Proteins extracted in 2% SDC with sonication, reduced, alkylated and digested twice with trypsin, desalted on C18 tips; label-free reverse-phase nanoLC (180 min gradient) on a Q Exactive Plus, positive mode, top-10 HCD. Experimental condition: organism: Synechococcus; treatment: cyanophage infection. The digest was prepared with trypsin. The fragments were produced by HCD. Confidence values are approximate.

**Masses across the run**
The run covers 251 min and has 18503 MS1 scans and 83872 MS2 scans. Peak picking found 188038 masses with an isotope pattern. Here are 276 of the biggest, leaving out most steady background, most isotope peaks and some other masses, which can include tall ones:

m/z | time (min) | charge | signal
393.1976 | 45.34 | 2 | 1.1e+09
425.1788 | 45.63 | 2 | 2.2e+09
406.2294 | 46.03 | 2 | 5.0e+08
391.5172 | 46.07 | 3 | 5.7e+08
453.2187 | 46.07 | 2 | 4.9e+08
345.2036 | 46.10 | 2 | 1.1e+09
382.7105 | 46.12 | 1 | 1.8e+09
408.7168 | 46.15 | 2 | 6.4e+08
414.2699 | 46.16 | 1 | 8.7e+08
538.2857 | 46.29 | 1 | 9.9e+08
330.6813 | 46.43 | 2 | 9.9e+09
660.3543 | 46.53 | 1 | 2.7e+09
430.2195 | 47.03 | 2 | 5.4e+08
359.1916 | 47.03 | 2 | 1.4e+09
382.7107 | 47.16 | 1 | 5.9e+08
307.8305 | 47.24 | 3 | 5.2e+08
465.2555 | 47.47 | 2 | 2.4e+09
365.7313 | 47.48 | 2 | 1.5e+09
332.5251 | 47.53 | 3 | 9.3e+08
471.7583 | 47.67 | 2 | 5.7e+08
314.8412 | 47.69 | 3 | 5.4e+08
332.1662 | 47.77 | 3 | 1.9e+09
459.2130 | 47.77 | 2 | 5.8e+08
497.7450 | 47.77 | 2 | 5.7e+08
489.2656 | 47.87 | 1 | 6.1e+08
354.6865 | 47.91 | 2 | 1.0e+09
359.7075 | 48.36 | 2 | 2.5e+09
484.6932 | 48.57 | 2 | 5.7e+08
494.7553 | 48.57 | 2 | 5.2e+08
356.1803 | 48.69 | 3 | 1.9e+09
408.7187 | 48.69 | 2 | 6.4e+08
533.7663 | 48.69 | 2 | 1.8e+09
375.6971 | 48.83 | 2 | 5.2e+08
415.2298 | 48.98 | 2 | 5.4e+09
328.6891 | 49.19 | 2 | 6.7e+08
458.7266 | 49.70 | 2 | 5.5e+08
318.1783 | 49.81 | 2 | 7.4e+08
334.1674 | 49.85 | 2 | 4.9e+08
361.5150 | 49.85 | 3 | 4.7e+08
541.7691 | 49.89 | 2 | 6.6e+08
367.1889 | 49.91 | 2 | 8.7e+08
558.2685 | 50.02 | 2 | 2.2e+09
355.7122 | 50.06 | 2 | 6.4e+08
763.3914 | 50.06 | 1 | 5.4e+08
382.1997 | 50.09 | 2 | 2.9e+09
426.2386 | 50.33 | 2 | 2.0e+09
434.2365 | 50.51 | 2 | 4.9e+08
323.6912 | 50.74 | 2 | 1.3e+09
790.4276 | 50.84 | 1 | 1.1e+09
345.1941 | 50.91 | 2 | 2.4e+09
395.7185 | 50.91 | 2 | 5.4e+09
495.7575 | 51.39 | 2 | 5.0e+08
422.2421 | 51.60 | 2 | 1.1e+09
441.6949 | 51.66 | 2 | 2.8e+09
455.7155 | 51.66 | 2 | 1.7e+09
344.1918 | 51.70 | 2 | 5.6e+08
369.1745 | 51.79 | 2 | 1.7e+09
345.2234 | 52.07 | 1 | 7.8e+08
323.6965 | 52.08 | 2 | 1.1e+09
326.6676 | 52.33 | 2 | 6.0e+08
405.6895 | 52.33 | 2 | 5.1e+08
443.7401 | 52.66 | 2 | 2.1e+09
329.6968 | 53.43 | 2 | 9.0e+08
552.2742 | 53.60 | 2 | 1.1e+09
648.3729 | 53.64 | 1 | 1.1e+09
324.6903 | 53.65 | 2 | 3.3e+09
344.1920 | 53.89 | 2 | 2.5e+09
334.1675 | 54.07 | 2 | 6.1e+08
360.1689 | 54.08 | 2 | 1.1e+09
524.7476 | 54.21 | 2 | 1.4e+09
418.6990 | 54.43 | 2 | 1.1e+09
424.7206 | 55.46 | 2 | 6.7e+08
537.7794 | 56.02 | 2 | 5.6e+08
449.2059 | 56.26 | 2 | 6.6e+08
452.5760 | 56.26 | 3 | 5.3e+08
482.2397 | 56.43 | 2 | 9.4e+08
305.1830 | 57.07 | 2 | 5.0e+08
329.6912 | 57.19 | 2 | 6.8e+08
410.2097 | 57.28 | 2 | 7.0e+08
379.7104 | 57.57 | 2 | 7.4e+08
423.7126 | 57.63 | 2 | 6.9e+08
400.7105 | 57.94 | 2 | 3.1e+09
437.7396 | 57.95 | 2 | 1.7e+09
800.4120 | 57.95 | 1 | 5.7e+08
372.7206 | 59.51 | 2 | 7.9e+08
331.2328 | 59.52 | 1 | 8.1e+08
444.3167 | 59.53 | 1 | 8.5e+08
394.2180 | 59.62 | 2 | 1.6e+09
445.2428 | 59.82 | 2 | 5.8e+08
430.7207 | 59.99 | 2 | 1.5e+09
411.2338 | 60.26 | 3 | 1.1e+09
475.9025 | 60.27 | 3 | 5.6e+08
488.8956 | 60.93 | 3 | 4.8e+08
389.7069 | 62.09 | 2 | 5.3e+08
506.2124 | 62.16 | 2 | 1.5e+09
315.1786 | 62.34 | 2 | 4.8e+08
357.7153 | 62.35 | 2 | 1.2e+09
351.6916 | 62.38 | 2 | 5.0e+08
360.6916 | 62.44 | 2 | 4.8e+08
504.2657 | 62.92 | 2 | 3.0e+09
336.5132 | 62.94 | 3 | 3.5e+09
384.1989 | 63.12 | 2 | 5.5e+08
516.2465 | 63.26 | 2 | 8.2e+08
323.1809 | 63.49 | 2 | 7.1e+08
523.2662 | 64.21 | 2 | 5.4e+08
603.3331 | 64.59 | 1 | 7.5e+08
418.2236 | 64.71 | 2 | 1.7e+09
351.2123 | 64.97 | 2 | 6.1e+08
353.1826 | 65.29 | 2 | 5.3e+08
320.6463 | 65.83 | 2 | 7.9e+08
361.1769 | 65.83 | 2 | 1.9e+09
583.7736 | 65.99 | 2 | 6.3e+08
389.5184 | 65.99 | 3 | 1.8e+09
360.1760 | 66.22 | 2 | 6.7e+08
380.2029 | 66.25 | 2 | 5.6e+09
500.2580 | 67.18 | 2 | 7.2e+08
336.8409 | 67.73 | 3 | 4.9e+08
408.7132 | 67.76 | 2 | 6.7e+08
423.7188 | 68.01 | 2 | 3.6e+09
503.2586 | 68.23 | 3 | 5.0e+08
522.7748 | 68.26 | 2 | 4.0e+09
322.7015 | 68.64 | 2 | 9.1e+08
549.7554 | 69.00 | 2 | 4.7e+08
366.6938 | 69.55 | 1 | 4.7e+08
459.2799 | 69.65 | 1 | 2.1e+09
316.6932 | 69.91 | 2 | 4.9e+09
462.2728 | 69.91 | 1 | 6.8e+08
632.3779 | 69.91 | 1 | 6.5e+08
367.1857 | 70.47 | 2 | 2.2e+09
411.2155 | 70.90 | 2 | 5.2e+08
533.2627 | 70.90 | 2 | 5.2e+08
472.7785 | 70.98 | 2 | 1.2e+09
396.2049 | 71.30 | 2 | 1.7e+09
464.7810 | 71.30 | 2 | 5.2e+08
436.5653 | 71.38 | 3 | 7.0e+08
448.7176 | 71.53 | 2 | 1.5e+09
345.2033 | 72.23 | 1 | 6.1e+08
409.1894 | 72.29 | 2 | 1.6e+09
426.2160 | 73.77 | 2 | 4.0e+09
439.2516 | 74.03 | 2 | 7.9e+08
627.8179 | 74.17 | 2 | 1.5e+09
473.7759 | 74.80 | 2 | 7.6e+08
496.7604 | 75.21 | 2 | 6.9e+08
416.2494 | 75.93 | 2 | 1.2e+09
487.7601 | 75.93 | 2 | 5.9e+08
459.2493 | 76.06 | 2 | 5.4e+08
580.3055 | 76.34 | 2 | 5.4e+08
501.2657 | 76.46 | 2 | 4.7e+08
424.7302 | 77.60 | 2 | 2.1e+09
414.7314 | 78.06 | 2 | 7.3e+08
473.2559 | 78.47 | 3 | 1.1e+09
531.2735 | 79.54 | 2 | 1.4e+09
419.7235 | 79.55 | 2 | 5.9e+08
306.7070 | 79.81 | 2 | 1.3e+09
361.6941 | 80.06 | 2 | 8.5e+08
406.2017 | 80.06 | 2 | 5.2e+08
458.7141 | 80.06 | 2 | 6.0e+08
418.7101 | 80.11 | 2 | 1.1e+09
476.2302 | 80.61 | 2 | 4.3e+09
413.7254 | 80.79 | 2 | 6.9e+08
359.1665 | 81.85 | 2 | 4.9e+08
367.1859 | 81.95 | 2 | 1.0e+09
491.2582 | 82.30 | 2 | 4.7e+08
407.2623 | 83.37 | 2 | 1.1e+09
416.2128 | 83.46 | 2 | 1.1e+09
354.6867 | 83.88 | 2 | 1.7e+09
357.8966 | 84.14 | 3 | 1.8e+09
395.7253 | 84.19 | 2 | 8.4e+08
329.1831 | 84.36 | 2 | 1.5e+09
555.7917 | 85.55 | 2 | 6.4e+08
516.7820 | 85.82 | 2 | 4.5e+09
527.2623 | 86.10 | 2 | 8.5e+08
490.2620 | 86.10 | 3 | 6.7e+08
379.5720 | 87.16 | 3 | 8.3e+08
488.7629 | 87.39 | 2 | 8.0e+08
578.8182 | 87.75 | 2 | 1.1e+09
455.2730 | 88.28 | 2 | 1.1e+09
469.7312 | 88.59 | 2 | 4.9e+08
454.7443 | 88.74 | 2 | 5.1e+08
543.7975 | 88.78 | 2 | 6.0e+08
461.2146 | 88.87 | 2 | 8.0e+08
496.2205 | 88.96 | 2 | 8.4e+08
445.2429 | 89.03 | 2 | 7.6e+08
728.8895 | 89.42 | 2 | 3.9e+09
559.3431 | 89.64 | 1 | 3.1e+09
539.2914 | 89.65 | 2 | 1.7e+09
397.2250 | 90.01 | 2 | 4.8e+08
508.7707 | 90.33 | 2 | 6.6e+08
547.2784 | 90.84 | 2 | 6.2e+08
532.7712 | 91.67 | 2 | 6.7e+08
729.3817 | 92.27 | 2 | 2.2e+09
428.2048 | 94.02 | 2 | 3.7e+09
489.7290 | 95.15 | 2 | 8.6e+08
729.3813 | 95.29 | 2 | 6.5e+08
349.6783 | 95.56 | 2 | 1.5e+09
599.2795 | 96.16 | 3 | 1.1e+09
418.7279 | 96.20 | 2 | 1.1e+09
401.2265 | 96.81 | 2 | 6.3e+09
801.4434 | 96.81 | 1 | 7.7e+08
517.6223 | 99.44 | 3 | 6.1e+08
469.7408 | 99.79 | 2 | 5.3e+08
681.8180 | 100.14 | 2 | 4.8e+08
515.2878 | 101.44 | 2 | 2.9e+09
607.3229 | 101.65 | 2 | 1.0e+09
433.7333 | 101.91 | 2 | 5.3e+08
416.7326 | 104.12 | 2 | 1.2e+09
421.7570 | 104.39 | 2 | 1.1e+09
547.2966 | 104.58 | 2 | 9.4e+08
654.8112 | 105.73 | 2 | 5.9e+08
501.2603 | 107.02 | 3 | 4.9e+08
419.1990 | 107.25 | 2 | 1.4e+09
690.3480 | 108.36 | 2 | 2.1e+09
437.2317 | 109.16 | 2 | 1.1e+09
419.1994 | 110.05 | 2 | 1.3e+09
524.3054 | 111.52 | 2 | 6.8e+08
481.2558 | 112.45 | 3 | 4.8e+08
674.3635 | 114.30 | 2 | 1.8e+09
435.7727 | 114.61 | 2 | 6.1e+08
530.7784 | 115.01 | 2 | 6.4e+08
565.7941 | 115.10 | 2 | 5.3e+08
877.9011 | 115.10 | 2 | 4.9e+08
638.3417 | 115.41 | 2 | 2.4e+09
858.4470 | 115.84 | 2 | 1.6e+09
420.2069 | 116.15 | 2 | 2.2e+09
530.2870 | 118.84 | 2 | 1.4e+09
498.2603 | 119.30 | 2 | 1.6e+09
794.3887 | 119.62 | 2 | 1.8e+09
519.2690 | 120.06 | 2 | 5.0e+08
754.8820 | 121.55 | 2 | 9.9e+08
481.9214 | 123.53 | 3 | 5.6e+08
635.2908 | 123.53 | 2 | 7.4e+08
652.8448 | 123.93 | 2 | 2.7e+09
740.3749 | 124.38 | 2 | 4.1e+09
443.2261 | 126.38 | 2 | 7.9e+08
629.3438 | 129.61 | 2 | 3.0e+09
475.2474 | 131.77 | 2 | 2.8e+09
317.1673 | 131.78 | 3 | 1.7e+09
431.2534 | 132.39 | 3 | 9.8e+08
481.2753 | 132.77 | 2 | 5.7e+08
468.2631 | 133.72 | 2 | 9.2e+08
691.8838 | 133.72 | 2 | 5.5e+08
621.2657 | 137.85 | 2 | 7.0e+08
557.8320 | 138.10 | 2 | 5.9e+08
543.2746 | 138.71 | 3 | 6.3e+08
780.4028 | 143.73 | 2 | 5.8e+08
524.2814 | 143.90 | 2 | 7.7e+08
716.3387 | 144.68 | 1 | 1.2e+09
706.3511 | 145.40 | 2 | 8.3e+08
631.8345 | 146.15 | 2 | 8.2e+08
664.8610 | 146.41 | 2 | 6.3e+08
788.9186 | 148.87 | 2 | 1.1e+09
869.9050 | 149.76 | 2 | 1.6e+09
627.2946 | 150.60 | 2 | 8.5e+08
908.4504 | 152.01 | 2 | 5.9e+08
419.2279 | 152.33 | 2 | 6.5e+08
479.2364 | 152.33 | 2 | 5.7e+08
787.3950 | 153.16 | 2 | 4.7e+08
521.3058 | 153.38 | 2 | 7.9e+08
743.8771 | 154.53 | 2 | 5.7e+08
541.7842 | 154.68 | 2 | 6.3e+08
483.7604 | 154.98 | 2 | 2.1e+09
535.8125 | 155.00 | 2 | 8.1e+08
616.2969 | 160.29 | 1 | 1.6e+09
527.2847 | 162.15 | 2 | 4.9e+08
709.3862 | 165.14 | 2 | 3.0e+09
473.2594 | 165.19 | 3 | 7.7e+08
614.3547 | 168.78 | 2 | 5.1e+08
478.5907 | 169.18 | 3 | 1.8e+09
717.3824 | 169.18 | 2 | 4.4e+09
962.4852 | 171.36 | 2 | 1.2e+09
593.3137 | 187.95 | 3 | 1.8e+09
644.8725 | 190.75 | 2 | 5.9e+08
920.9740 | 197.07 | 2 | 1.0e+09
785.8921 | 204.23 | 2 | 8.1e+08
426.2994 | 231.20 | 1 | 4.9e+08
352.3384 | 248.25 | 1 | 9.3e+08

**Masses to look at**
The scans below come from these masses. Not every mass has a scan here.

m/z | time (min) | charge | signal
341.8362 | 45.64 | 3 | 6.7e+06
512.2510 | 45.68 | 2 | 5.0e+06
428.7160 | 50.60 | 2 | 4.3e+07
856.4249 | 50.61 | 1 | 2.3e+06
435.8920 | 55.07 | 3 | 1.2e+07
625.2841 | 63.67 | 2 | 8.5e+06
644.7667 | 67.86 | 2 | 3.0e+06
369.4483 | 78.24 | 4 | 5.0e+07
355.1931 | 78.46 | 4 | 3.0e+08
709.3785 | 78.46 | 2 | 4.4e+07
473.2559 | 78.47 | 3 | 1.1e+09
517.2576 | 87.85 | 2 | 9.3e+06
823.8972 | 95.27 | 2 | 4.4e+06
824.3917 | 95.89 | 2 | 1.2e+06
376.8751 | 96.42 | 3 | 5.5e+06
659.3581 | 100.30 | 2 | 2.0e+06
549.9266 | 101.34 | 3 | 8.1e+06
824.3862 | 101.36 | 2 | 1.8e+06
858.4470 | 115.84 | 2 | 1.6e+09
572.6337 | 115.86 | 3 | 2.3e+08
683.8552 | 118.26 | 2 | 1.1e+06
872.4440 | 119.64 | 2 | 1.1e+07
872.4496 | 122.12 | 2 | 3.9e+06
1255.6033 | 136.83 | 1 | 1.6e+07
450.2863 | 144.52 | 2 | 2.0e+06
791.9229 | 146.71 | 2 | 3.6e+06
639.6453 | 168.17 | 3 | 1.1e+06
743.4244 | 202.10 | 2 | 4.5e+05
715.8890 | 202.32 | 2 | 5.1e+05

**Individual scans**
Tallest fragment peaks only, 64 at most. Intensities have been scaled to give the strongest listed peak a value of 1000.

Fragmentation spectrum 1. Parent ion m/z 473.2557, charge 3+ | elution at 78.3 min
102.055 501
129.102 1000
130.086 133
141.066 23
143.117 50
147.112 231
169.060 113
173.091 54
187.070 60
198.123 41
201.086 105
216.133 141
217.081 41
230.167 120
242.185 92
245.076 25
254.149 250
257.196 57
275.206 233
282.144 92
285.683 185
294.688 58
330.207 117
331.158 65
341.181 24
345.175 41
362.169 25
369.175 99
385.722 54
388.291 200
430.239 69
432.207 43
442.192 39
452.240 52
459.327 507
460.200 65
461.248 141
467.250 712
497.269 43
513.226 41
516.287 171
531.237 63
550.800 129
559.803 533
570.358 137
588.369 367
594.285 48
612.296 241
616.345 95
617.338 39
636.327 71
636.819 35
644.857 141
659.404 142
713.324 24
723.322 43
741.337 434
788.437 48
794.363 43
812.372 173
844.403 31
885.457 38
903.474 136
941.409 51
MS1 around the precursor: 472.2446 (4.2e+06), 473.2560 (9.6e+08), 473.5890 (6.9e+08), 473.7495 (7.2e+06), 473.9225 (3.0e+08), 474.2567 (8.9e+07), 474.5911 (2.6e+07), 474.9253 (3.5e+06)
Potential peptides: {"EGISKDEAEALKK": 0.99}
Peak identities: 102.055 is a1, 129.102 is y1-H2O, 130.086 is y1-NH3, 147.112 is y1, 169.060 is b2-H2O, 173.091 is internal EA-CO, 187.070 is b2, 198.123 is internal SK-H2O, 201.086 is internal EA, 216.133 is internal SK, 217.081 is internal DE-CO, 230.167 is y4²⁺, 242.185 is internal LK, 245.076 is internal DE, 257.196 is y2-H2O, 275.206 is y2, 282.144 is b3-H2O, 285.683 is y5-H2O²⁺, 294.688 is y5²⁺, 330.207 is y6²⁺, 331.158 is internal SKD, 369.175 is b4-H2O, 385.722 is y7-H2O²⁺, 388.291 is y3, 430.239 is y12³⁺, 452.240 is y8²⁺, 459.327 is y4, 460.200 is internal SKDE, 467.250 is precursor-H2O³⁺, 497.269 is b5-H2O, 516.287 is y9²⁺, 550.800 is y10-H2O²⁺, 559.803 is y10²⁺, 570.358 is y5-H2O, 588.369 is y5, 612.296 is b6-H2O, 616.345 is y11²⁺, 636.327 is b12²⁺, 644.857 is y12²⁺, 659.404 is y6, 741.337 is b7-H2O, 812.372 is b8-H2O, 885.457 is y8-H2O, 903.474 is y8, 941.409 is b9-H2O

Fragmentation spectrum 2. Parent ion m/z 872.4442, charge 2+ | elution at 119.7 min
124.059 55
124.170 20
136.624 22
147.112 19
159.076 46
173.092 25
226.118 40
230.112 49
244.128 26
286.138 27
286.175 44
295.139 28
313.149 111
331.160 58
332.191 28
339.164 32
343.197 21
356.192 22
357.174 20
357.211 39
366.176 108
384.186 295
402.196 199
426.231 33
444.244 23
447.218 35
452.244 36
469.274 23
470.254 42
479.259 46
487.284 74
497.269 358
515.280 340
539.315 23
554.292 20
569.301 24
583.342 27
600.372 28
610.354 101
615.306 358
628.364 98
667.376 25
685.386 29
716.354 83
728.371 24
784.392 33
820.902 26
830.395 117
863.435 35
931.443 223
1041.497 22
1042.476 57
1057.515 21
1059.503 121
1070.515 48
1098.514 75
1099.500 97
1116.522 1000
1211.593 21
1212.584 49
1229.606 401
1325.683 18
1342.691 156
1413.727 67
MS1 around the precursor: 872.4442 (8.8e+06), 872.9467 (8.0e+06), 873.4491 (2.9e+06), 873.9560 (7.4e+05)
Potential peptides: {"SAATALIGQTNTPAS(+27.99)GGAK": 0.90}
Peak identities: 147.112 is y1, 159.076 is b2, 173.092 is internal AT, 226.118 is internal AAT-H2O, 230.112 is b3, 244.128 is internal AAT, 286.175 is internal TAL, 313.149 is b4-H2O, 331.160 is b4, 332.191 is y4, 357.211 is internal ATAL, 384.186 is b5-H2O, 402.196 is b5, 447.218 is y5, 487.284 is a6, 497.269 is b6-H2O, 515.280 is b6, 600.372 is a7, 610.354 is b7-H2O, 615.306 is y7, 628.364 is b7, 667.376 is b8-H2O, 685.386 is b8, 716.354 is y8, 830.395 is y9, 863.435 is precursor-H2O²⁺, 931.443 is y10, 1041.497 is y11-H2O, 1042.476 is y11-NH3, 1059.503 is y11, 1098.514 is y12-H2O, 1099.500 is y12-NH3, 1116.522 is y12, 1211.593 is y13-H2O, 1212.584 is y13-NH3, 1229.606 is y13, 1342.691 is y14, 1413.727 is y15

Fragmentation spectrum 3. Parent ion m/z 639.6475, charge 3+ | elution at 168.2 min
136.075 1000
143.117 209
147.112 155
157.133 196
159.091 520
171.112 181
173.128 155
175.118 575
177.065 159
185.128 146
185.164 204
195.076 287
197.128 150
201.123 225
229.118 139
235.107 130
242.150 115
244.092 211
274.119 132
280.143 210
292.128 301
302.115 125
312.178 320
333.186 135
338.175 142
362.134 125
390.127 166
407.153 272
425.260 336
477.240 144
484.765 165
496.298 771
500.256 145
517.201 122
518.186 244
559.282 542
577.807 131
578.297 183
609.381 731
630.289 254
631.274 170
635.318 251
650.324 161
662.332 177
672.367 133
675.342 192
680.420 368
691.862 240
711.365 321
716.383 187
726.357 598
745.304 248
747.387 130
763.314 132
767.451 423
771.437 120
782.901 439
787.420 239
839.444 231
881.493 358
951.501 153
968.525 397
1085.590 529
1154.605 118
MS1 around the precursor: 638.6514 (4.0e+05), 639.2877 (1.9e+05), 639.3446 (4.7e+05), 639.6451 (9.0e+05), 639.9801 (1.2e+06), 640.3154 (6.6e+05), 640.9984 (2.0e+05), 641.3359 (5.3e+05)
Potential peptides: {"QDYQIDWSNSALAIHR": 0.99}
Peak identities: 136.075 is immonium Y, 157.133 is internal AL-CO, 159.091 is immonium W, 175.118 is y1, 185.128 is internal AL, 201.123 is internal ID-CO, 229.118 is internal ID, 242.150 is internal QI, 244.092 is b2, 274.119 is internal WS, 292.128 is internal YQ, 302.115 is internal DW, 312.178 is y2, 390.127 is b3-NH3, 407.153 is b3, 425.260 is y3, 484.765 is y9²⁺, 496.298 is y4, 517.201 is b4-H2O, 518.186 is b4-NH3, 577.807 is y10²⁺, 609.381 is y5, 630.289 is b5-H2O, 631.274 is b5-NH3, 635.318 is y11²⁺, 680.420 is y6, 691.862 is y12²⁺, 767.451 is y7, 881.493 is y8, 951.501 is y9-NH3, 968.525 is y9, 1154.605 is y10

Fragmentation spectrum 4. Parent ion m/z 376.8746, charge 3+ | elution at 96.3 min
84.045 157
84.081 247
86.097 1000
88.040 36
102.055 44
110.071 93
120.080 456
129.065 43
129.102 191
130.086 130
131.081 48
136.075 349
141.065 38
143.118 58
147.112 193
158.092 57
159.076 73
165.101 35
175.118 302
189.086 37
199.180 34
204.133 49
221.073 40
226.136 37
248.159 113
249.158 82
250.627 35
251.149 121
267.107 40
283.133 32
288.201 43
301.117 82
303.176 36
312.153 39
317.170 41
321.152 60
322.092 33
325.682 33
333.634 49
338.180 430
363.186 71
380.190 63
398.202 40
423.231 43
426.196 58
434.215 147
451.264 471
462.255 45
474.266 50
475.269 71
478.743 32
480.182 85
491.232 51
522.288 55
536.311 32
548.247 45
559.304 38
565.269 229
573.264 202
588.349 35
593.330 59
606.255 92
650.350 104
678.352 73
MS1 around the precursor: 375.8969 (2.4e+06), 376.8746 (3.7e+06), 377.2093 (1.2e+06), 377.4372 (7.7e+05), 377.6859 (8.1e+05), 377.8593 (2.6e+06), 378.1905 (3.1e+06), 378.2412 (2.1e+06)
Potential peptides: {"LHEQGLIYR": 0.99}
Peak identities: 84.045 is immonium E-H2O, 86.097 is immonium L/I, 102.055 is immonium E, 110.071 is immonium H, 136.075 is immonium Y, 158.092 is y1-NH3, 175.118 is y1, 226.136 is y3²⁺, 251.149 is b2, 267.107 is internal HE, 321.152 is y2-NH3, 338.180 is y2, 380.190 is b3, 451.264 is y3, 548.247 is b5-NH3, 565.269 is b5, 678.352 is b6

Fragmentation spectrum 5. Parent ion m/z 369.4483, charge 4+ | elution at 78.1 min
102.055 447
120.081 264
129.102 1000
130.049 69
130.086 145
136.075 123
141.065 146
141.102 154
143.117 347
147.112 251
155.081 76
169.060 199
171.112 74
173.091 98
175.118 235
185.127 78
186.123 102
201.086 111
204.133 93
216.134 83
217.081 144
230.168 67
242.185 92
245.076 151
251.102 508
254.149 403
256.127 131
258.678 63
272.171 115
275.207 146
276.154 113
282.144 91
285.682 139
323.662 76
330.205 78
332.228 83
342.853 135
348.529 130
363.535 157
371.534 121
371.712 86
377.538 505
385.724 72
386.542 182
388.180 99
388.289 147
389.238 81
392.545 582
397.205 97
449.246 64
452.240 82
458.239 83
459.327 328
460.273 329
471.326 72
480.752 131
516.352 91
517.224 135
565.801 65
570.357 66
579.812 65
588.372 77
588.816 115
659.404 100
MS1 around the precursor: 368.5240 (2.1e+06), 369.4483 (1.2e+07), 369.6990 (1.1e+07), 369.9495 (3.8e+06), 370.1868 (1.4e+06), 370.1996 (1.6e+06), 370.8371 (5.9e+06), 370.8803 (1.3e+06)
Potential peptides: {"EGISK(+57.02)DEAEALKK": 0.40, "EGISKDE(+57.02)AEALKK": 0.15, "EGISKD(+57.02)EAEALKK": 0.10, "(+57.02)-EGISKDEAEALKK": 0.05, "none of these": 0.30}
Positional isomers that this scan does not fully resolve.
Peak identities (first sequence): 102.055 is a1, 129.102 is y1-H2O, 130.086 is y1-NH3, 147.112 is y1, 169.060 is b2-H2O, 230.168 is y4²⁺, 275.207 is y2, 282.144 is b3-H2O, 285.682 is y5-H2O²⁺, 330.205 is y6²⁺, 363.535 is y9³⁺, 385.724 is y7-H2O²⁺, 388.180 is internal SK(+57.02)D, 388.289 is y3, 392.545 is y10³⁺, 449.246 is y12³⁺, 452.240 is y8²⁺, 459.327 is y4, 517.224 is internal SK(+57.02)DE, 570.357 is y5-H2O, 588.372 is y5, 659.404 is y6

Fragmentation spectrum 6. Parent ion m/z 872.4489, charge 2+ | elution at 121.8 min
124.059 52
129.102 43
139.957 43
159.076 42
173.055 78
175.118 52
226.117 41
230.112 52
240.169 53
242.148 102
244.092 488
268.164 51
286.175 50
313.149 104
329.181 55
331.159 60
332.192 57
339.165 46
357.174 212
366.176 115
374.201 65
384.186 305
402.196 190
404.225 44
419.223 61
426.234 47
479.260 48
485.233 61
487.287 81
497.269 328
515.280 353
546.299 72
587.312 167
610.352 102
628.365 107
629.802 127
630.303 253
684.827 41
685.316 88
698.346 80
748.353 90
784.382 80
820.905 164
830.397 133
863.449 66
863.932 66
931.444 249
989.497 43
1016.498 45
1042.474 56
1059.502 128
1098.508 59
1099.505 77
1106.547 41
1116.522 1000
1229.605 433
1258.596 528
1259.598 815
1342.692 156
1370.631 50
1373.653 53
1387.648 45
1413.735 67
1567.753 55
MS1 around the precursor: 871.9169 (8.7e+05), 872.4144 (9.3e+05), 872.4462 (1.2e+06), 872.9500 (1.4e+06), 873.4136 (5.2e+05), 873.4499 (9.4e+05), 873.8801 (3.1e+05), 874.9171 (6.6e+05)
The same precursor as scan 2, but 2 min later. A modification may sit on another residue here, which would move the fragments between the two sites. The peaks in common include scan 2's y4, y9, y10, y11, y12, y13, y14 and y15.
Potential peptides: {"SAATALIGQTNT(+27.99)PASGGAK": 0.90}
Peak identities: 129.102 is y1-H2O, 159.076 is b2, 230.112 is b3, 244.092 is internal NT(+27.99), 268.164 is internal TAL-H2O, 286.175 is internal TAL, 313.149 is b4-H2O, 331.159 is b4, 332.192 is y4, 374.201 is a5, 384.186 is b5-H2O, 402.196 is b5, 419.223 is y5, 487.287 is a6, 497.269 is b6-H2O, 515.280 is b6, 587.312 is y7, 610.352 is b7-H2O, 628.365 is b7, 698.346 is y8-H2O, 830.397 is y9, 863.932 is precursor-NH3²⁺, 931.444 is y10, 1042.474 is y11-NH3, 1059.502 is y11, 1098.508 is y12-H2O, 1099.505 is y12-NH3, 1116.522 is y12, 1229.605 is y13, 1342.692 is y14, 1413.735 is y15

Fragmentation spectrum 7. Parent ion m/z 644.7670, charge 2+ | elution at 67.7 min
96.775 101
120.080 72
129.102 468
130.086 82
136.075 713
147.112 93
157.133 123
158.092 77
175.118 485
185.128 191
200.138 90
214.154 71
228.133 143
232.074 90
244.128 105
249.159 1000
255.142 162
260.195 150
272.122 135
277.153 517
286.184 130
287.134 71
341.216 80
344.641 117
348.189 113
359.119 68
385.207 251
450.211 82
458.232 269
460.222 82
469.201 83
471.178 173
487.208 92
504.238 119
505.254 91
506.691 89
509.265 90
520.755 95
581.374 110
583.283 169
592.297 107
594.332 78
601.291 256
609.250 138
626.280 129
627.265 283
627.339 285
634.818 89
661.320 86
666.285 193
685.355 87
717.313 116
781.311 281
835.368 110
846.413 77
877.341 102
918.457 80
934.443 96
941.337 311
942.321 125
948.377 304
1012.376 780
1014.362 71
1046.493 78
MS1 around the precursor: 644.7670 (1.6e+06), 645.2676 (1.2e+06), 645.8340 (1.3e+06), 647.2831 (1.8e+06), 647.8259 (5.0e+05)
Potential peptides: {"YLAC(+57.02)DSEM(+15.99)QR": 0.99}
Peak identities: 136.075 is immonium Y, 157.133 is internal LA-CO, 158.092 is y1-NH3, 175.118 is y1, 185.128 is internal LA, 232.074 is internal AC(+57.02), 249.159 is a2, 277.153 is b2, 348.189 is b3, 450.211 is y3, 471.178 is y7²⁺, 506.691 is y8²⁺, 666.285 is y5, 717.313 is y6-CH4SO, 781.311 is y6, 877.341 is y7-CH4SO, 941.337 is y7, 948.377 is y8-CH4SO, 1012.376 is y8

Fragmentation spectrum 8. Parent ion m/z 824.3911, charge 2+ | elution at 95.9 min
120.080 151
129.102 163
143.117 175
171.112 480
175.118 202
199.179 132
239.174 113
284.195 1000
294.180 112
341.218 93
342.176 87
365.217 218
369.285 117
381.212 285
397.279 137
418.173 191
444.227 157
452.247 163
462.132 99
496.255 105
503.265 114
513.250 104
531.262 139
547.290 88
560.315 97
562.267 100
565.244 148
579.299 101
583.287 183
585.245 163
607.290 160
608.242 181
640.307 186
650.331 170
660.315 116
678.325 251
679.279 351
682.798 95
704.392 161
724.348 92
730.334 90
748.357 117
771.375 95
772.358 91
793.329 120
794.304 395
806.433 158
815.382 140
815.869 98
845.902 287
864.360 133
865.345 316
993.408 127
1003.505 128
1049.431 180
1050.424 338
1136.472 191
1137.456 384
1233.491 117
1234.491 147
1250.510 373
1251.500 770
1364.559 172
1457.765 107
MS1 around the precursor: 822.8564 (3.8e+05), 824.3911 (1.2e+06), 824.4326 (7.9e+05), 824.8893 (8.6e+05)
Potential peptides: {"AVLINSGQAN(+0.98)AC(+57.02)TGDR": 0.95}
Peak identities: 143.117 is a2, 171.112 is b2, 175.118 is y1, 284.195 is b3, 341.218 is internal LIN, 369.285 is a4, 397.279 is b4, 608.242 is y5, 679.279 is y6, 682.798 is y13²⁺, 730.334 is y14-H2O²⁺, 794.304 is y7, 815.382 is precursor-H2O²⁺, 815.869 is precursor-NH3²⁺, 865.345 is y8, 993.408 is y9, 1050.424 is y10, 1137.456 is y11, 1233.491 is y12-H2O, 1234.491 is y12-H2O M+1, 1251.500 is y12

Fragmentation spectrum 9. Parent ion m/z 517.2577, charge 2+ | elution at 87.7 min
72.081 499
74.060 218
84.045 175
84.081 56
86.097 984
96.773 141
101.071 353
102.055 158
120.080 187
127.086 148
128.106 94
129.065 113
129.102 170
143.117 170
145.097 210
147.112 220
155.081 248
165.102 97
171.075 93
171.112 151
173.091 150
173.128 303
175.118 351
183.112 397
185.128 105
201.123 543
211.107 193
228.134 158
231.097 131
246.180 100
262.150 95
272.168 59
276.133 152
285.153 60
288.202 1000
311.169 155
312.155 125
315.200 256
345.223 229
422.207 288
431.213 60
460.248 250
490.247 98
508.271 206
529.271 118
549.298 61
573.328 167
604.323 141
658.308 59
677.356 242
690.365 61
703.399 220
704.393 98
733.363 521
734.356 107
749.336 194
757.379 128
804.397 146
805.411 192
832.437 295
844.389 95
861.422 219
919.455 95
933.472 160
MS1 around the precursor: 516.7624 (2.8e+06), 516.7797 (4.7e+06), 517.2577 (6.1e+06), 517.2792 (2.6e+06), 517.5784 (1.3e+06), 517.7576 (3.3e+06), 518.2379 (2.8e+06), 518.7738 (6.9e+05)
Potential peptides: {"ATQC(+57.02)LDGIR": 0.99}
Peak identities: 74.060 is immonium T, 84.045 is immonium Q-NH3, 86.097 is immonium L/I, 101.071 is immonium Q, 145.097 is a2, 155.081 is b2-H2O, 173.091 is b2, 175.118 is y1, 288.202 is y2, 345.223 is y3, 422.207 is y7-H2O²⁺, 431.213 is y7²⁺, 460.248 is y4, 573.328 is y5, 733.363 is y6, 844.389 is y7-NH3, 861.422 is y7

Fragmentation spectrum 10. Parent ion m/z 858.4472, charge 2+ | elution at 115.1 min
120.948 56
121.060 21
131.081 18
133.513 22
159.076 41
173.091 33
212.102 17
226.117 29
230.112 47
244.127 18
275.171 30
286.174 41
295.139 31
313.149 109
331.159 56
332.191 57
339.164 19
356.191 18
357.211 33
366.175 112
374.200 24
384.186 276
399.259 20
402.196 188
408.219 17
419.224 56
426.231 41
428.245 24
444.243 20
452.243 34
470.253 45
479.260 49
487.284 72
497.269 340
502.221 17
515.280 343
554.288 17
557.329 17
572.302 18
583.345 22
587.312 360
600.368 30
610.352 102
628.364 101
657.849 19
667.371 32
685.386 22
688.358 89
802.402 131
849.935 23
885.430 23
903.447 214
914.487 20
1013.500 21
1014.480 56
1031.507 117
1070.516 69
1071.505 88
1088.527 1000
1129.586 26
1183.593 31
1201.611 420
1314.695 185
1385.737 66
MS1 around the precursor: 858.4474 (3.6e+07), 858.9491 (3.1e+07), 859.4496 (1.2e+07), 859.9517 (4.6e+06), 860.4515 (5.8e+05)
Against scan 2, this peptide measures about 27.99 Da lighter. The peaks in common include that scan's b2, b3, b4, b5, b6, b7, b8 and y4. Shifted by that mass: that scan's y5 to 419.224, y7 to 587.312, y8 to 688.358, y9 to 802.402, y10 to 903.447.
Potential peptides: {"SAATALIGQTNTPASGGAK": 0.99}
Peak identities: 131.081 is a2, 159.076 is b2, 173.091 is internal AT, 212.102 is b3-H2O, 226.117 is internal AAT-H2O, 230.112 is b3, 244.127 is internal AAT, 275.171 is y3, 286.174 is internal TAL, 313.149 is b4-H2O, 331.159 is b4, 332.191 is y4, 357.211 is internal ATAL, 374.200 is a5, 384.186 is b5-H2O, 399.259 is internal TALI, 402.196 is b5, 419.224 is y5, 487.284 is a6, 497.269 is b6-H2O, 515.280 is b6, 587.312 is y7, 600.368 is a7, 610.352 is b7-H2O, 628.364 is b7, 657.849 is y14²⁺, 667.371 is b8-H2O, 685.386 is b8, 688.358 is y8, 802.402 is y9, 849.935 is precursor-NH3²⁺, 885.430 is y10-H2O, 903.447 is y10, 914.487 is b10, 1013.500 is y11-H2O, 1014.480 is y11-NH3, 1031.507 is y11, 1070.516 is y12-H2O, 1071.505 is y12-NH3, 1088.527 is y12, 1129.586 is b12, 1183.593 is y13-H2O, 1201.611 is y13, 1314.695 is y14, 1385.737 is y15

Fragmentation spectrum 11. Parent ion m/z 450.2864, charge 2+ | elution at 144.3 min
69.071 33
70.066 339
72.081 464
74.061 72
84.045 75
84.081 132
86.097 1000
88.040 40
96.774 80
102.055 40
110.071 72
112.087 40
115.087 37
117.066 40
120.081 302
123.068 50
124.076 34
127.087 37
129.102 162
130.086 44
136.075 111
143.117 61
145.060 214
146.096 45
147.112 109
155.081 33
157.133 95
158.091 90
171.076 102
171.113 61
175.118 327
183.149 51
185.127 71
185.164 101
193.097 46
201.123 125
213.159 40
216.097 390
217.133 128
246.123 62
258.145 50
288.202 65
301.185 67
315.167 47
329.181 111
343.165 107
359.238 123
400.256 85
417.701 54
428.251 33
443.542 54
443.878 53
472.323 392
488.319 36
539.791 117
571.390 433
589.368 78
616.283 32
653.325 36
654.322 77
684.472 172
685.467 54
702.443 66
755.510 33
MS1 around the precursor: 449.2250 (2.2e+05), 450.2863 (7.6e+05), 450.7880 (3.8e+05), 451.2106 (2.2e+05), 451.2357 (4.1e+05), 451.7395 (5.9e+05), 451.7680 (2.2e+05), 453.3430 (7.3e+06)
Potential peptides: {"SGALVLAIR": 0.99}
Peak identities: 72.081 is immonium V, 86.097 is immonium L/I, 112.087 is immonium R-NH3, 117.066 is a2, 145.060 is b2, 157.133 is internal AL-CO, 158.091 is y1-NH3, 175.118 is y1, 185.127 is internal AL, 185.164 is internal LV-CO, 213.159 is internal LV, 216.097 is b3, 288.202 is y2, 301.185 is a4, 329.181 is b4, 359.238 is y3, 400.256 is a5, 428.251 is b5, 472.323 is y4, 571.390 is y5, 684.472 is y6, 755.510 is y7

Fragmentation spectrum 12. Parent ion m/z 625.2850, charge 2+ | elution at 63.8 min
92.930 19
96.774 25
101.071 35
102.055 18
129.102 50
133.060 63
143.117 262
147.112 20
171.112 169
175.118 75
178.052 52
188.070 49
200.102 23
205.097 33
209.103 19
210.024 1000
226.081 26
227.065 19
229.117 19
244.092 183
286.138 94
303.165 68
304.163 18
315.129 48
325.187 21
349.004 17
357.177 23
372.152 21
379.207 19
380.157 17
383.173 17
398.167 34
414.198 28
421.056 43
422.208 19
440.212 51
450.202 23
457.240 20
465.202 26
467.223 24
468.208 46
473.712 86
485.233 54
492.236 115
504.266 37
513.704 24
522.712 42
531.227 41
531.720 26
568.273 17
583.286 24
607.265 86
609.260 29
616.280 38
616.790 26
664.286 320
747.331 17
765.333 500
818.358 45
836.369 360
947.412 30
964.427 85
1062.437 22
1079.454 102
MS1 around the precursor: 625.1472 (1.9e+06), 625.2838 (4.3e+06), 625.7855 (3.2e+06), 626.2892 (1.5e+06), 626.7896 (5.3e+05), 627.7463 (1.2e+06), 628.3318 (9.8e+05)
Potential peptides: {"GLDQATGDSTER": 0.99}
Peak identities: 101.071 is immonium Q, 102.055 is immonium E, 143.117 is a2, 171.112 is b2, 175.118 is y1, 200.102 is internal QA, 229.117 is internal LD, 244.092 is internal DQ, 286.138 is b3, 304.163 is y2, 315.129 is internal DQA, 357.177 is internal LDQ, 383.173 is y7²⁺, 414.198 is b4, 457.240 is a5, 467.223 is b5-H2O, 468.208 is b5-NH3, 473.712 is y9-H2O²⁺, 485.233 is b5, 492.236 is y4, 531.227 is y10-H2O²⁺, 531.720 is y10-NH3²⁺, 568.273 is b6-H2O, 607.265 is y5, 616.280 is precursor-H2O²⁺, 664.286 is y6, 765.333 is y7, 818.358 is y8-H2O, 836.369 is y8, 964.427 is y9, 1062.437 is y10-NH3, 1079.454 is y10

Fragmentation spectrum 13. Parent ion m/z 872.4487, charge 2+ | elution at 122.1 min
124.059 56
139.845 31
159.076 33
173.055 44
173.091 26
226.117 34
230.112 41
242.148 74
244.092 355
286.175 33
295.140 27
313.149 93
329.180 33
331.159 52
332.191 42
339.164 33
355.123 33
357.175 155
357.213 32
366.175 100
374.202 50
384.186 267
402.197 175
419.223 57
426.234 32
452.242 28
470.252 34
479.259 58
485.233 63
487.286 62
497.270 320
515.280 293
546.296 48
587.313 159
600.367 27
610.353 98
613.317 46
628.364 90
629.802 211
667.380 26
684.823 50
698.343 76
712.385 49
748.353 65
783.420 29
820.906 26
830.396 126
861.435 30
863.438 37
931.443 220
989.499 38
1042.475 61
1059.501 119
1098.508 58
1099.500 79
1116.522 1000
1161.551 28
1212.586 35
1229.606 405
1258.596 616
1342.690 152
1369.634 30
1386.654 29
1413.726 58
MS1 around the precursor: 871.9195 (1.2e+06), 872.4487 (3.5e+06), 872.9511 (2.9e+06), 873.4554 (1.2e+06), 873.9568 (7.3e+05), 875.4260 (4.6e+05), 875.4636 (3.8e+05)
Same precursor as scan 6 and at about the same time. The peaks in common include that scan's y7, y9, y10, y11, y12, y13, y14 and y15.
Potential peptides: {"SAATALIGQTNT(+27.99)PASGGAK": 0.90}
Peak identities: 159.076 is b2, 173.091 is internal AT, 230.112 is b3, 244.092 is internal NT(+27.99), 286.175 is internal TAL, 313.149 is b4-H2O, 331.159 is b4, 332.191 is y4, 357.213 is internal ATAL, 374.202 is a5, 384.186 is b5-H2O, 402.197 is b5, 419.223 is y5, 487.286 is a6, 497.270 is b6-H2O, 515.280 is b6, 587.313 is y7, 600.367 is a7, 610.353 is b7-H2O, 628.364 is b7, 667.380 is b8-H2O, 698.343 is y8-H2O, 830.396 is y9, 863.438 is precursor-H2O²⁺, 931.443 is y10, 1042.475 is y11-NH3, 1059.501 is y11, 1098.508 is y12-H2O, 1099.500 is y12-NH3, 1116.522 is y12, 1212.586 is y13-NH3, 1229.606 is y13, 1342.690 is y14, 1413.726 is y15

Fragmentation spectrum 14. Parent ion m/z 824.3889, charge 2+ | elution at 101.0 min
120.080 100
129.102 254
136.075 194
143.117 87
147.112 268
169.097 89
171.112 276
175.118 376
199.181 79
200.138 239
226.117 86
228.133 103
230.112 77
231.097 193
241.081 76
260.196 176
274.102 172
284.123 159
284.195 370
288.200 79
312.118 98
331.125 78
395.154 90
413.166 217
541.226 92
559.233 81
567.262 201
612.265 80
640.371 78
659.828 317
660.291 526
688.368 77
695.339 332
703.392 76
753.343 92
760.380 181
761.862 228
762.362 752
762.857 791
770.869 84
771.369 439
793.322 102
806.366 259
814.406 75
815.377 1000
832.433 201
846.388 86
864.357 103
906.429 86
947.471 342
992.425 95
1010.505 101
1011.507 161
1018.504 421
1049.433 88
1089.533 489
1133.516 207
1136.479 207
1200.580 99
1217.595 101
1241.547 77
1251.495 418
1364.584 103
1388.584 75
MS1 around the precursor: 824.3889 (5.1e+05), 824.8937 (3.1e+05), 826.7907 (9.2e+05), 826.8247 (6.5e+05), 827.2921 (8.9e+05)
The same precursor as scan 8, but 5 min later. A modification may sit on another residue here, which would move the fragments between the two sites. The peaks in common include that scan's b2, b3, y1 and y12.
Potential peptides: {"AVLIN(+0.98)SGQANAC(+57.02)TGDR": 0.99}
Peak identities: 143.117 is a2, 171.112 is b2, 175.118 is y1, 274.102 is internal TGD, 284.195 is b3, 793.322 is y7, 815.377 is precursor-H2O²⁺, 864.357 is y8, 992.425 is y9, 1049.433 is y10, 1136.479 is y11, 1251.495 is y12, 1364.584 is y13

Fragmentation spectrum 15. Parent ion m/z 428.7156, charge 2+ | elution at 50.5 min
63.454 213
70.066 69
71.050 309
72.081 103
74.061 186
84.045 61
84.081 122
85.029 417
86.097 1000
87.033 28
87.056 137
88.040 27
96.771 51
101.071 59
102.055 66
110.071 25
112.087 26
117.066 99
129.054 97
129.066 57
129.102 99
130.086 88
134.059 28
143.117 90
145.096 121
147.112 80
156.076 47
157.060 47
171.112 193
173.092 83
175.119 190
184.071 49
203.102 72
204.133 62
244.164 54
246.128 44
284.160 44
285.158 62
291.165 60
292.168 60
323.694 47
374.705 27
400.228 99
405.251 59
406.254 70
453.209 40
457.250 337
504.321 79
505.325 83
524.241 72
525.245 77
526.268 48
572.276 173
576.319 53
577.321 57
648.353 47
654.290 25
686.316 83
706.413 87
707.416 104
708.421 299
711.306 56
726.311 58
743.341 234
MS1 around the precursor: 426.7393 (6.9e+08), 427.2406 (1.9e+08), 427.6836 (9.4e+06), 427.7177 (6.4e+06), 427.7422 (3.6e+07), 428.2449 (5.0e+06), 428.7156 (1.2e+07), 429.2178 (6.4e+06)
Potential peptides: {"LGNN(+0.98)GPQR": 0.99}
Peak identities: 70.066 is immonium P, 84.045 is immonium Q-NH3, 86.097 is immonium L/I, 87.056 is immonium N, 101.071 is immonium Q, 112.087 is immonium R-NH3, 143.117 is a2, 171.112 is b2, 175.119 is y1, 285.158 is b3, 400.228 is y3, 457.250 is y4, 572.276 is y5, 686.316 is y6, 726.311 is y7-NH3, 743.341 is y7

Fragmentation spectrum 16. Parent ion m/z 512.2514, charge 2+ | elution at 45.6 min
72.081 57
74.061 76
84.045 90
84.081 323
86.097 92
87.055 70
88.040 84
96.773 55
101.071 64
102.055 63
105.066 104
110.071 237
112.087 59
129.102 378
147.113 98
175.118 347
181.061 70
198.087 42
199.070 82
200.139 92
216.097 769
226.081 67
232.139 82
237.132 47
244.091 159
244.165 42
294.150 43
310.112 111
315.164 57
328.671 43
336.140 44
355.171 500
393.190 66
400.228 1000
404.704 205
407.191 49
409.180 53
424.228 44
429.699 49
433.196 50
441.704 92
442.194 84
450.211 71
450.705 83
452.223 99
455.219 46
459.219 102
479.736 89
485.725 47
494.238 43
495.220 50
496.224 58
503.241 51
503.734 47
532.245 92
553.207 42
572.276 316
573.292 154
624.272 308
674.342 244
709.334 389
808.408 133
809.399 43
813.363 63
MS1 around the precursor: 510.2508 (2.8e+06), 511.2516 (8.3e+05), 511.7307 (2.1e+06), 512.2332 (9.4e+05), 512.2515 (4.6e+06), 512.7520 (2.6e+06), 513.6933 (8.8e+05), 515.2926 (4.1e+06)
Potential peptides: {"SQVHGDPQR": 0.99}
Peak identities: 72.081 is immonium V, 84.045 is immonium Q-NH3, 88.040 is immonium D, 101.071 is immonium Q, 110.071 is immonium H, 112.087 is immonium R-NH3, 175.118 is y1, 198.087 is b2-H2O, 199.070 is b2-NH3, 216.097 is b2, 237.132 is internal VH, 310.112 is internal HGD, 315.164 is b3, 355.171 is y6²⁺, 400.228 is y3, 404.704 is y7²⁺, 409.180 is internal VHGD, 424.228 is a4, 452.223 is b4, 503.241 is precursor-H2O²⁺, 503.734 is precursor-NH3²⁺, 572.276 is y5, 624.272 is b6, 709.334 is y6, 808.408 is y7

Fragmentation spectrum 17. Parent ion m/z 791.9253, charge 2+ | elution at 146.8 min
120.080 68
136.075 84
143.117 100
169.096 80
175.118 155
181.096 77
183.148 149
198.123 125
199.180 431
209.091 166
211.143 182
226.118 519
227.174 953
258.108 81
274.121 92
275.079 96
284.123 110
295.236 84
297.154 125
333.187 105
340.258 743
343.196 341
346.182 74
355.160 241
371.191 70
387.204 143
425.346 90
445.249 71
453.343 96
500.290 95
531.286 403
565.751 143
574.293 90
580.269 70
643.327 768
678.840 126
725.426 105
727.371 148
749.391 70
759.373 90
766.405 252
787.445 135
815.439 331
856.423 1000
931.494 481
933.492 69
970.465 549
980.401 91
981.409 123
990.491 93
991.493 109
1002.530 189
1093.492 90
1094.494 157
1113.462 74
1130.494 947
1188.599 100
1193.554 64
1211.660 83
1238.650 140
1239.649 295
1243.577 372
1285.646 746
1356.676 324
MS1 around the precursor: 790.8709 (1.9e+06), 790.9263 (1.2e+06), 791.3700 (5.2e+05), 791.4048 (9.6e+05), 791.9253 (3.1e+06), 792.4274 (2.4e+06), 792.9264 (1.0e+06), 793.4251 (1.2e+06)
Potential peptides: {"LLLIC(+57.02)NPNNPTGTR": 0.90}
Peak identities: 175.118 is y1, 199.180 is a2, 227.174 is b2, 274.121 is internal IC(+57.02), 275.079 is internal C(+57.02)N, 333.187 is y3, 340.258 is b3, 387.204 is internal LIC(+57.02), 425.346 is a4, 453.343 is b4, 500.290 is internal LLIC(+57.02), 531.286 is y5, 565.751 is y10²⁺, 678.840 is y12²⁺, 759.373 is y7, 856.423 is y8, 970.465 is y9, 1113.462 is y10-NH3, 1130.494 is y10, 1243.577 is y11

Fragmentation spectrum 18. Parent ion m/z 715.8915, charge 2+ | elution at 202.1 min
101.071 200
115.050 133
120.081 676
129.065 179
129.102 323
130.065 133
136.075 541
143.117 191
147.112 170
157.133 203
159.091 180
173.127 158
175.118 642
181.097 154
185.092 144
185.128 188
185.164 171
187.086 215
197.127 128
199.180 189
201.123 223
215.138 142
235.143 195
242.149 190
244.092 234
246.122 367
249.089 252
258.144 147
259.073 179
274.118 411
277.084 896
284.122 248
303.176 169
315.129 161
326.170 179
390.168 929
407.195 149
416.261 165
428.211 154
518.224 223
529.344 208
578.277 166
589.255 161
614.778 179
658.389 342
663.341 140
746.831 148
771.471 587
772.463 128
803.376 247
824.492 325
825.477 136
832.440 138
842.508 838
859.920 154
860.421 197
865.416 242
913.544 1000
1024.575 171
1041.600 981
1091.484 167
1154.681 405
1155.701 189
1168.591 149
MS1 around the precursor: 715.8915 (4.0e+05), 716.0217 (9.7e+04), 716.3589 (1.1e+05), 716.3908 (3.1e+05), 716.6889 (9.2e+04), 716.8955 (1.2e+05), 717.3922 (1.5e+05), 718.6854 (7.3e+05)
Potential peptides: {"M(+15.99)ELQAALELLQR": 0.90}
Peak identities: 101.071 is immonium Q, 157.133 is internal AL-CO, 175.118 is y1, 185.128 is internal AL, 242.149 is internal LQ, 249.089 is a2, 259.073 is b2-H2O, 277.084 is b2, 303.176 is y2, 326.170 is b3-CH4SO, 390.168 is b3, 416.261 is y3, 518.224 is b4, 529.344 is y4, 658.389 is y5, 771.471 is y6, 824.492 is y7-H2O, 825.477 is y7-NH3, 842.508 is y7, 913.544 is y8, 1024.575 is y9-NH3, 1041.600 is y9, 1154.681 is y10

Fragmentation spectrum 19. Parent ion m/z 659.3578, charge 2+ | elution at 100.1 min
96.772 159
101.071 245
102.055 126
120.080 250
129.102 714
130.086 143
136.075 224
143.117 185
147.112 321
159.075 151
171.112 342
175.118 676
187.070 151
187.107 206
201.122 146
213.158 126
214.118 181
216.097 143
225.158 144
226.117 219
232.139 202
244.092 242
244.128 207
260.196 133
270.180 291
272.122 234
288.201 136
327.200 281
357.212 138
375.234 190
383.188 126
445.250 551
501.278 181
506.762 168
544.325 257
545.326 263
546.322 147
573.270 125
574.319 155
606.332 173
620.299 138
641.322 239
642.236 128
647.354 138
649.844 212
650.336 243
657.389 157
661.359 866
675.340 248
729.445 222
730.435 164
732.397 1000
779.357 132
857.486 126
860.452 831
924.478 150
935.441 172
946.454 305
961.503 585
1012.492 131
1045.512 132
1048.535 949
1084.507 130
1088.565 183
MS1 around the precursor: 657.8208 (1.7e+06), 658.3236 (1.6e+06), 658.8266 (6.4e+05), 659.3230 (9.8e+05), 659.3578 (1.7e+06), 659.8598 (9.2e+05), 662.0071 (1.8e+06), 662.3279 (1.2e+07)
Potential peptides: {"LGVSTQASQASLR": 0.99}
Peak identities: 101.071 is immonium Q, 143.117 is a2, 171.112 is b2, 175.118 is y1, 226.117 is internal GVS-H2O, 244.128 is internal GVS, 270.180 is b3, 288.201 is y2, 357.212 is b4, 375.234 is y3, 661.359 is y6, 732.397 is y7, 860.452 is y8, 961.503 is y9, 1012.492 is b11-H2O, 1048.535 is y10

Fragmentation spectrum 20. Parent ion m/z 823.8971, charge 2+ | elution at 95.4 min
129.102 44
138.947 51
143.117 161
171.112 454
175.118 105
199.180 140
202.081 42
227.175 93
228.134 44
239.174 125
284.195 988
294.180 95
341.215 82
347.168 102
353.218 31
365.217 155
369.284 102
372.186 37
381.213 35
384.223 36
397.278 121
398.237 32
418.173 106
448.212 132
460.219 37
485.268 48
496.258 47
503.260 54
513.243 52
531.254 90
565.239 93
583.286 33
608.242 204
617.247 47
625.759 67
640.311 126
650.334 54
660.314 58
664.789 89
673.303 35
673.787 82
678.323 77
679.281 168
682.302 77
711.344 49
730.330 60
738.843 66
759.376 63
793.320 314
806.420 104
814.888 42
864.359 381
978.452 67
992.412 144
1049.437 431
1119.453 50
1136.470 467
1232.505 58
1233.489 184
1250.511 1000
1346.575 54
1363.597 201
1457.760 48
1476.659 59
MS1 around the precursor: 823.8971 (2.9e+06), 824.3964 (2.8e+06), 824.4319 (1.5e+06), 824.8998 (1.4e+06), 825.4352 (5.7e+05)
Relative to scan 14, this peptide measures about 0.98 Da lighter. Recurring here: that scan's b2, b3, y1, y7, y8, y9, y10 and y11. Moved by the same mass: scan 14's y12 to 1250.511, y13 to 1363.597.
Potential peptides: {"AVLINSGQANAC(+57.02)TGDR": 0.99}
Peak identities: 143.117 is a2, 171.112 is b2, 175.118 is y1, 199.180 is internal LI-CO, 202.081 is internal NS, 227.175 is internal LI, 228.134 is internal IN, 284.195 is b3, 341.215 is internal LIN, 347.168 is y3, 369.284 is a4, 372.186 is internal INSG, 397.278 is b4, 448.212 is y4, 608.242 is y5, 617.247 is y12-NH3²⁺, 625.759 is y12²⁺, 673.787 is y13-NH3²⁺, 679.281 is y6, 682.302 is y13²⁺, 730.330 is y14-NH3²⁺, 738.843 is y14²⁺, 793.320 is y7, 814.888 is precursor-H2O²⁺, 864.359 is y8, 992.412 is y9, 1049.437 is y10, 1119.453 is y11-NH3, 1136.470 is y11, 1232.505 is y12-H2O, 1233.489 is y12-NH3, 1250.511 is y12, 1346.575 is y13-NH3, 1363.597 is y13

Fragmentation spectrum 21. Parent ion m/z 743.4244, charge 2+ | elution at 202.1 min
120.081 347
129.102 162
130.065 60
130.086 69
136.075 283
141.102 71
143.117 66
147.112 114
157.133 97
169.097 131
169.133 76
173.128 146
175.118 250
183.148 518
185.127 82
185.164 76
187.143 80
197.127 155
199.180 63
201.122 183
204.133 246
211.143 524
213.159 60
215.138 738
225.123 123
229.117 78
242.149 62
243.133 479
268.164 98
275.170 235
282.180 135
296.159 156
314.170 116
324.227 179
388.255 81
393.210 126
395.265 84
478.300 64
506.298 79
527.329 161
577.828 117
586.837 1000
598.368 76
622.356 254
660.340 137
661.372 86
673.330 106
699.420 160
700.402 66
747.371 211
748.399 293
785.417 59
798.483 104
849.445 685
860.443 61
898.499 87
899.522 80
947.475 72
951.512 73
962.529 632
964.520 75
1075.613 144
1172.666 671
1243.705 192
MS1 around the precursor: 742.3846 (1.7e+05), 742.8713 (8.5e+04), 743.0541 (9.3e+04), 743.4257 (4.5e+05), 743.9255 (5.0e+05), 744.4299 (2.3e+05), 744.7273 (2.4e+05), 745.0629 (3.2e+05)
Potential peptides: {"EIAPLLTSC(+57.02)LLAGK": 0.90}
Peak identities: 129.102 is y1-H2O, 130.086 is y1-NH3, 141.102 is internal AP-CO, 147.112 is y1, 157.133 is internal IA-CO, 169.097 is internal AP, 183.148 is internal PL-CO, 185.127 is internal IA, 204.133 is y2, 211.143 is internal PL, 215.138 is a2, 225.123 is b2-H2O, 242.149 is internal LAG, 243.133 is b2, 275.170 is y3, 282.180 is internal IAP, 296.159 is b3-H2O, 314.170 is b3, 324.227 is internal PLL, 388.255 is y4, 393.210 is b4-H2O, 395.265 is internal IAPL, 506.298 is b5-H2O, 577.828 is y11-H2O²⁺, 586.837 is y11²⁺, 622.356 is y12²⁺, 661.372 is y6, 748.399 is y7, 849.445 is y8, 962.529 is y9, 1075.613 is y10, 1172.666 is y11, 1243.705 is y12

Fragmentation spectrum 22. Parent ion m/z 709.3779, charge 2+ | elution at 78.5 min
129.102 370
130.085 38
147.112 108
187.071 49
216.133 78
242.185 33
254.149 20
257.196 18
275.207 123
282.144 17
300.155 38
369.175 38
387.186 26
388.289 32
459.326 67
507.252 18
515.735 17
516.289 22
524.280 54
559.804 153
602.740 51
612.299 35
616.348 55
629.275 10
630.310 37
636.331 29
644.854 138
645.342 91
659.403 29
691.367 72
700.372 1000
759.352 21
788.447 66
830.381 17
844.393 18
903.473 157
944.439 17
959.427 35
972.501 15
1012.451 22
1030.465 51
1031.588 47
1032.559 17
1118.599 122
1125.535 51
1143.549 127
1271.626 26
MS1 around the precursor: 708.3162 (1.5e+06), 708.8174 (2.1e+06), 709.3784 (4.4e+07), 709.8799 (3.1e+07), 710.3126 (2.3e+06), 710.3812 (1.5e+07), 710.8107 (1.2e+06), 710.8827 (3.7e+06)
Same neutral mass as scan 1, at another charge and at about the same time. The peaks in common include scan 1's y3, y4, y6, y8, y9²⁺, y10²⁺, y11²⁺ and y12²⁺.
Potential peptides: {"EGISKDEAEALKK": 0.99}
Peak identities: 129.102 is y1-H2O, 130.085 is y1-NH3, 147.112 is y1, 187.071 is b2, 216.133 is internal SK, 242.185 is internal LK, 257.196 is y2-H2O, 275.207 is y2, 282.144 is b3-H2O, 300.155 is b3, 369.175 is b4-H2O, 387.186 is b4, 388.289 is y3, 459.326 is y4, 515.735 is b10²⁺, 516.289 is y9²⁺, 559.804 is y10²⁺, 612.299 is b6-H2O, 616.348 is y11²⁺, 630.310 is b6, 636.331 is b12²⁺, 644.854 is y12²⁺, 659.403 is y6, 700.372 is precursor-H2O²⁺, 759.352 is b7, 788.447 is y7, 830.381 is b8, 903.473 is y8, 959.427 is b9, 1012.451 is b10-H2O, 1030.465 is b10, 1118.599 is y10, 1125.535 is b11-H2O, 1143.549 is b11

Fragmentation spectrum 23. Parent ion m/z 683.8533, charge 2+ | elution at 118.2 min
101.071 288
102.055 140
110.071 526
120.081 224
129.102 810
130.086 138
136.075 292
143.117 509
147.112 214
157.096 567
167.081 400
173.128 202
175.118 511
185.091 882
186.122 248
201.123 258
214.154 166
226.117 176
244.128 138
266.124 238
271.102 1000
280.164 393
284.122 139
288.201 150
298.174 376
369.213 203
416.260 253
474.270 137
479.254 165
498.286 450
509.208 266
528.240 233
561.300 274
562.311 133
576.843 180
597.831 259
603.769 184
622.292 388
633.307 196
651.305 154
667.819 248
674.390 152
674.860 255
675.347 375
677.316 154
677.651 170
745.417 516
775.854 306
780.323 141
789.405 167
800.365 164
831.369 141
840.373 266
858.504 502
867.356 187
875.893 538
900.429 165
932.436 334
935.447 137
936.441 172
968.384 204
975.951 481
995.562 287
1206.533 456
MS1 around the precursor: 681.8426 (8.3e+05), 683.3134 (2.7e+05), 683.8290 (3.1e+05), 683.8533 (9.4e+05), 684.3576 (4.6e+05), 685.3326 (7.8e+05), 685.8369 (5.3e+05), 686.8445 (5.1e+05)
Potential peptides: {"GDAQHLTIDQLR": 0.99}
Peak identities: 101.071 is immonium Q, 110.071 is immonium H, 175.118 is y1, 288.201 is y2, 416.260 is y3, 498.286 is y8²⁺, 509.208 is b5, 562.311 is y9²⁺, 597.831 is y10²⁺, 622.292 is b6, 675.347 is precursor-NH3²⁺, 745.417 is y6, 858.504 is y7, 995.562 is y8

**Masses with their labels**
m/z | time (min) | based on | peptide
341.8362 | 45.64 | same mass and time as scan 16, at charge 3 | SQVHGDPQR
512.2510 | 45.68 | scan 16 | SQVHGDPQR
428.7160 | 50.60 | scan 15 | LGNN(+0.98)GPQR
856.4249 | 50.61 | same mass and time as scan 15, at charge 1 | LGNN(+0.98)GPQR
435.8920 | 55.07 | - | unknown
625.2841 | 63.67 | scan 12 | GLDQATGDSTER
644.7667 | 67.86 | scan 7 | YLAC(+57.02)DSEM(+15.99)QR
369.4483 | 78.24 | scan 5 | EGISK(+57.02)DEAEALKK (only a guess)
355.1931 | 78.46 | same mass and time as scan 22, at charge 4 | EGISKDEAEALKK
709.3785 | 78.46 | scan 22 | EGISKDEAEALKK
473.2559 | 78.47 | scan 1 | EGISKDEAEALKK
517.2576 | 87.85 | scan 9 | ATQC(+57.02)LDGIR
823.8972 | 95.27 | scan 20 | AVLINSGQANAC(+57.02)TGDR
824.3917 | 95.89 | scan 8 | AVLINSGQAN(+0.98)AC(+57.02)TGDR
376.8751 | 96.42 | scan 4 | LHEQGLIYR
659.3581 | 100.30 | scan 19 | LGVSTQASQASLR
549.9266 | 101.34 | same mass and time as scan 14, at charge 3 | AVLIN(+0.98)SGQANAC(+57.02)TGDR
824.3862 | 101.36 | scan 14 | AVLIN(+0.98)SGQANAC(+57.02)TGDR
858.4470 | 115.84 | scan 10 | SAATALIGQTNTPASGGAK
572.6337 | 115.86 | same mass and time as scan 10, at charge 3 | SAATALIGQTNTPASGGAK
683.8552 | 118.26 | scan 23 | GDAQHLTIDQLR
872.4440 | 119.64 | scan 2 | SAATALIGQTNTPAS(+27.99)GGAK
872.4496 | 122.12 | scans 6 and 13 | SAATALIGQTNT(+27.99)PASGGAK
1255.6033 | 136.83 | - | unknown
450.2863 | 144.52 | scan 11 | SGALVLAIR
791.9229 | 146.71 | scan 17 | LLLIC(+57.02)NPNNPTGTR
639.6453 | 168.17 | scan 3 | QDYQIDWSNSALAIHR
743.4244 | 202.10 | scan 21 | EIAPLLTSC(+57.02)LLAGK
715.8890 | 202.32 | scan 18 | M(+15.99)ELQAALELLQR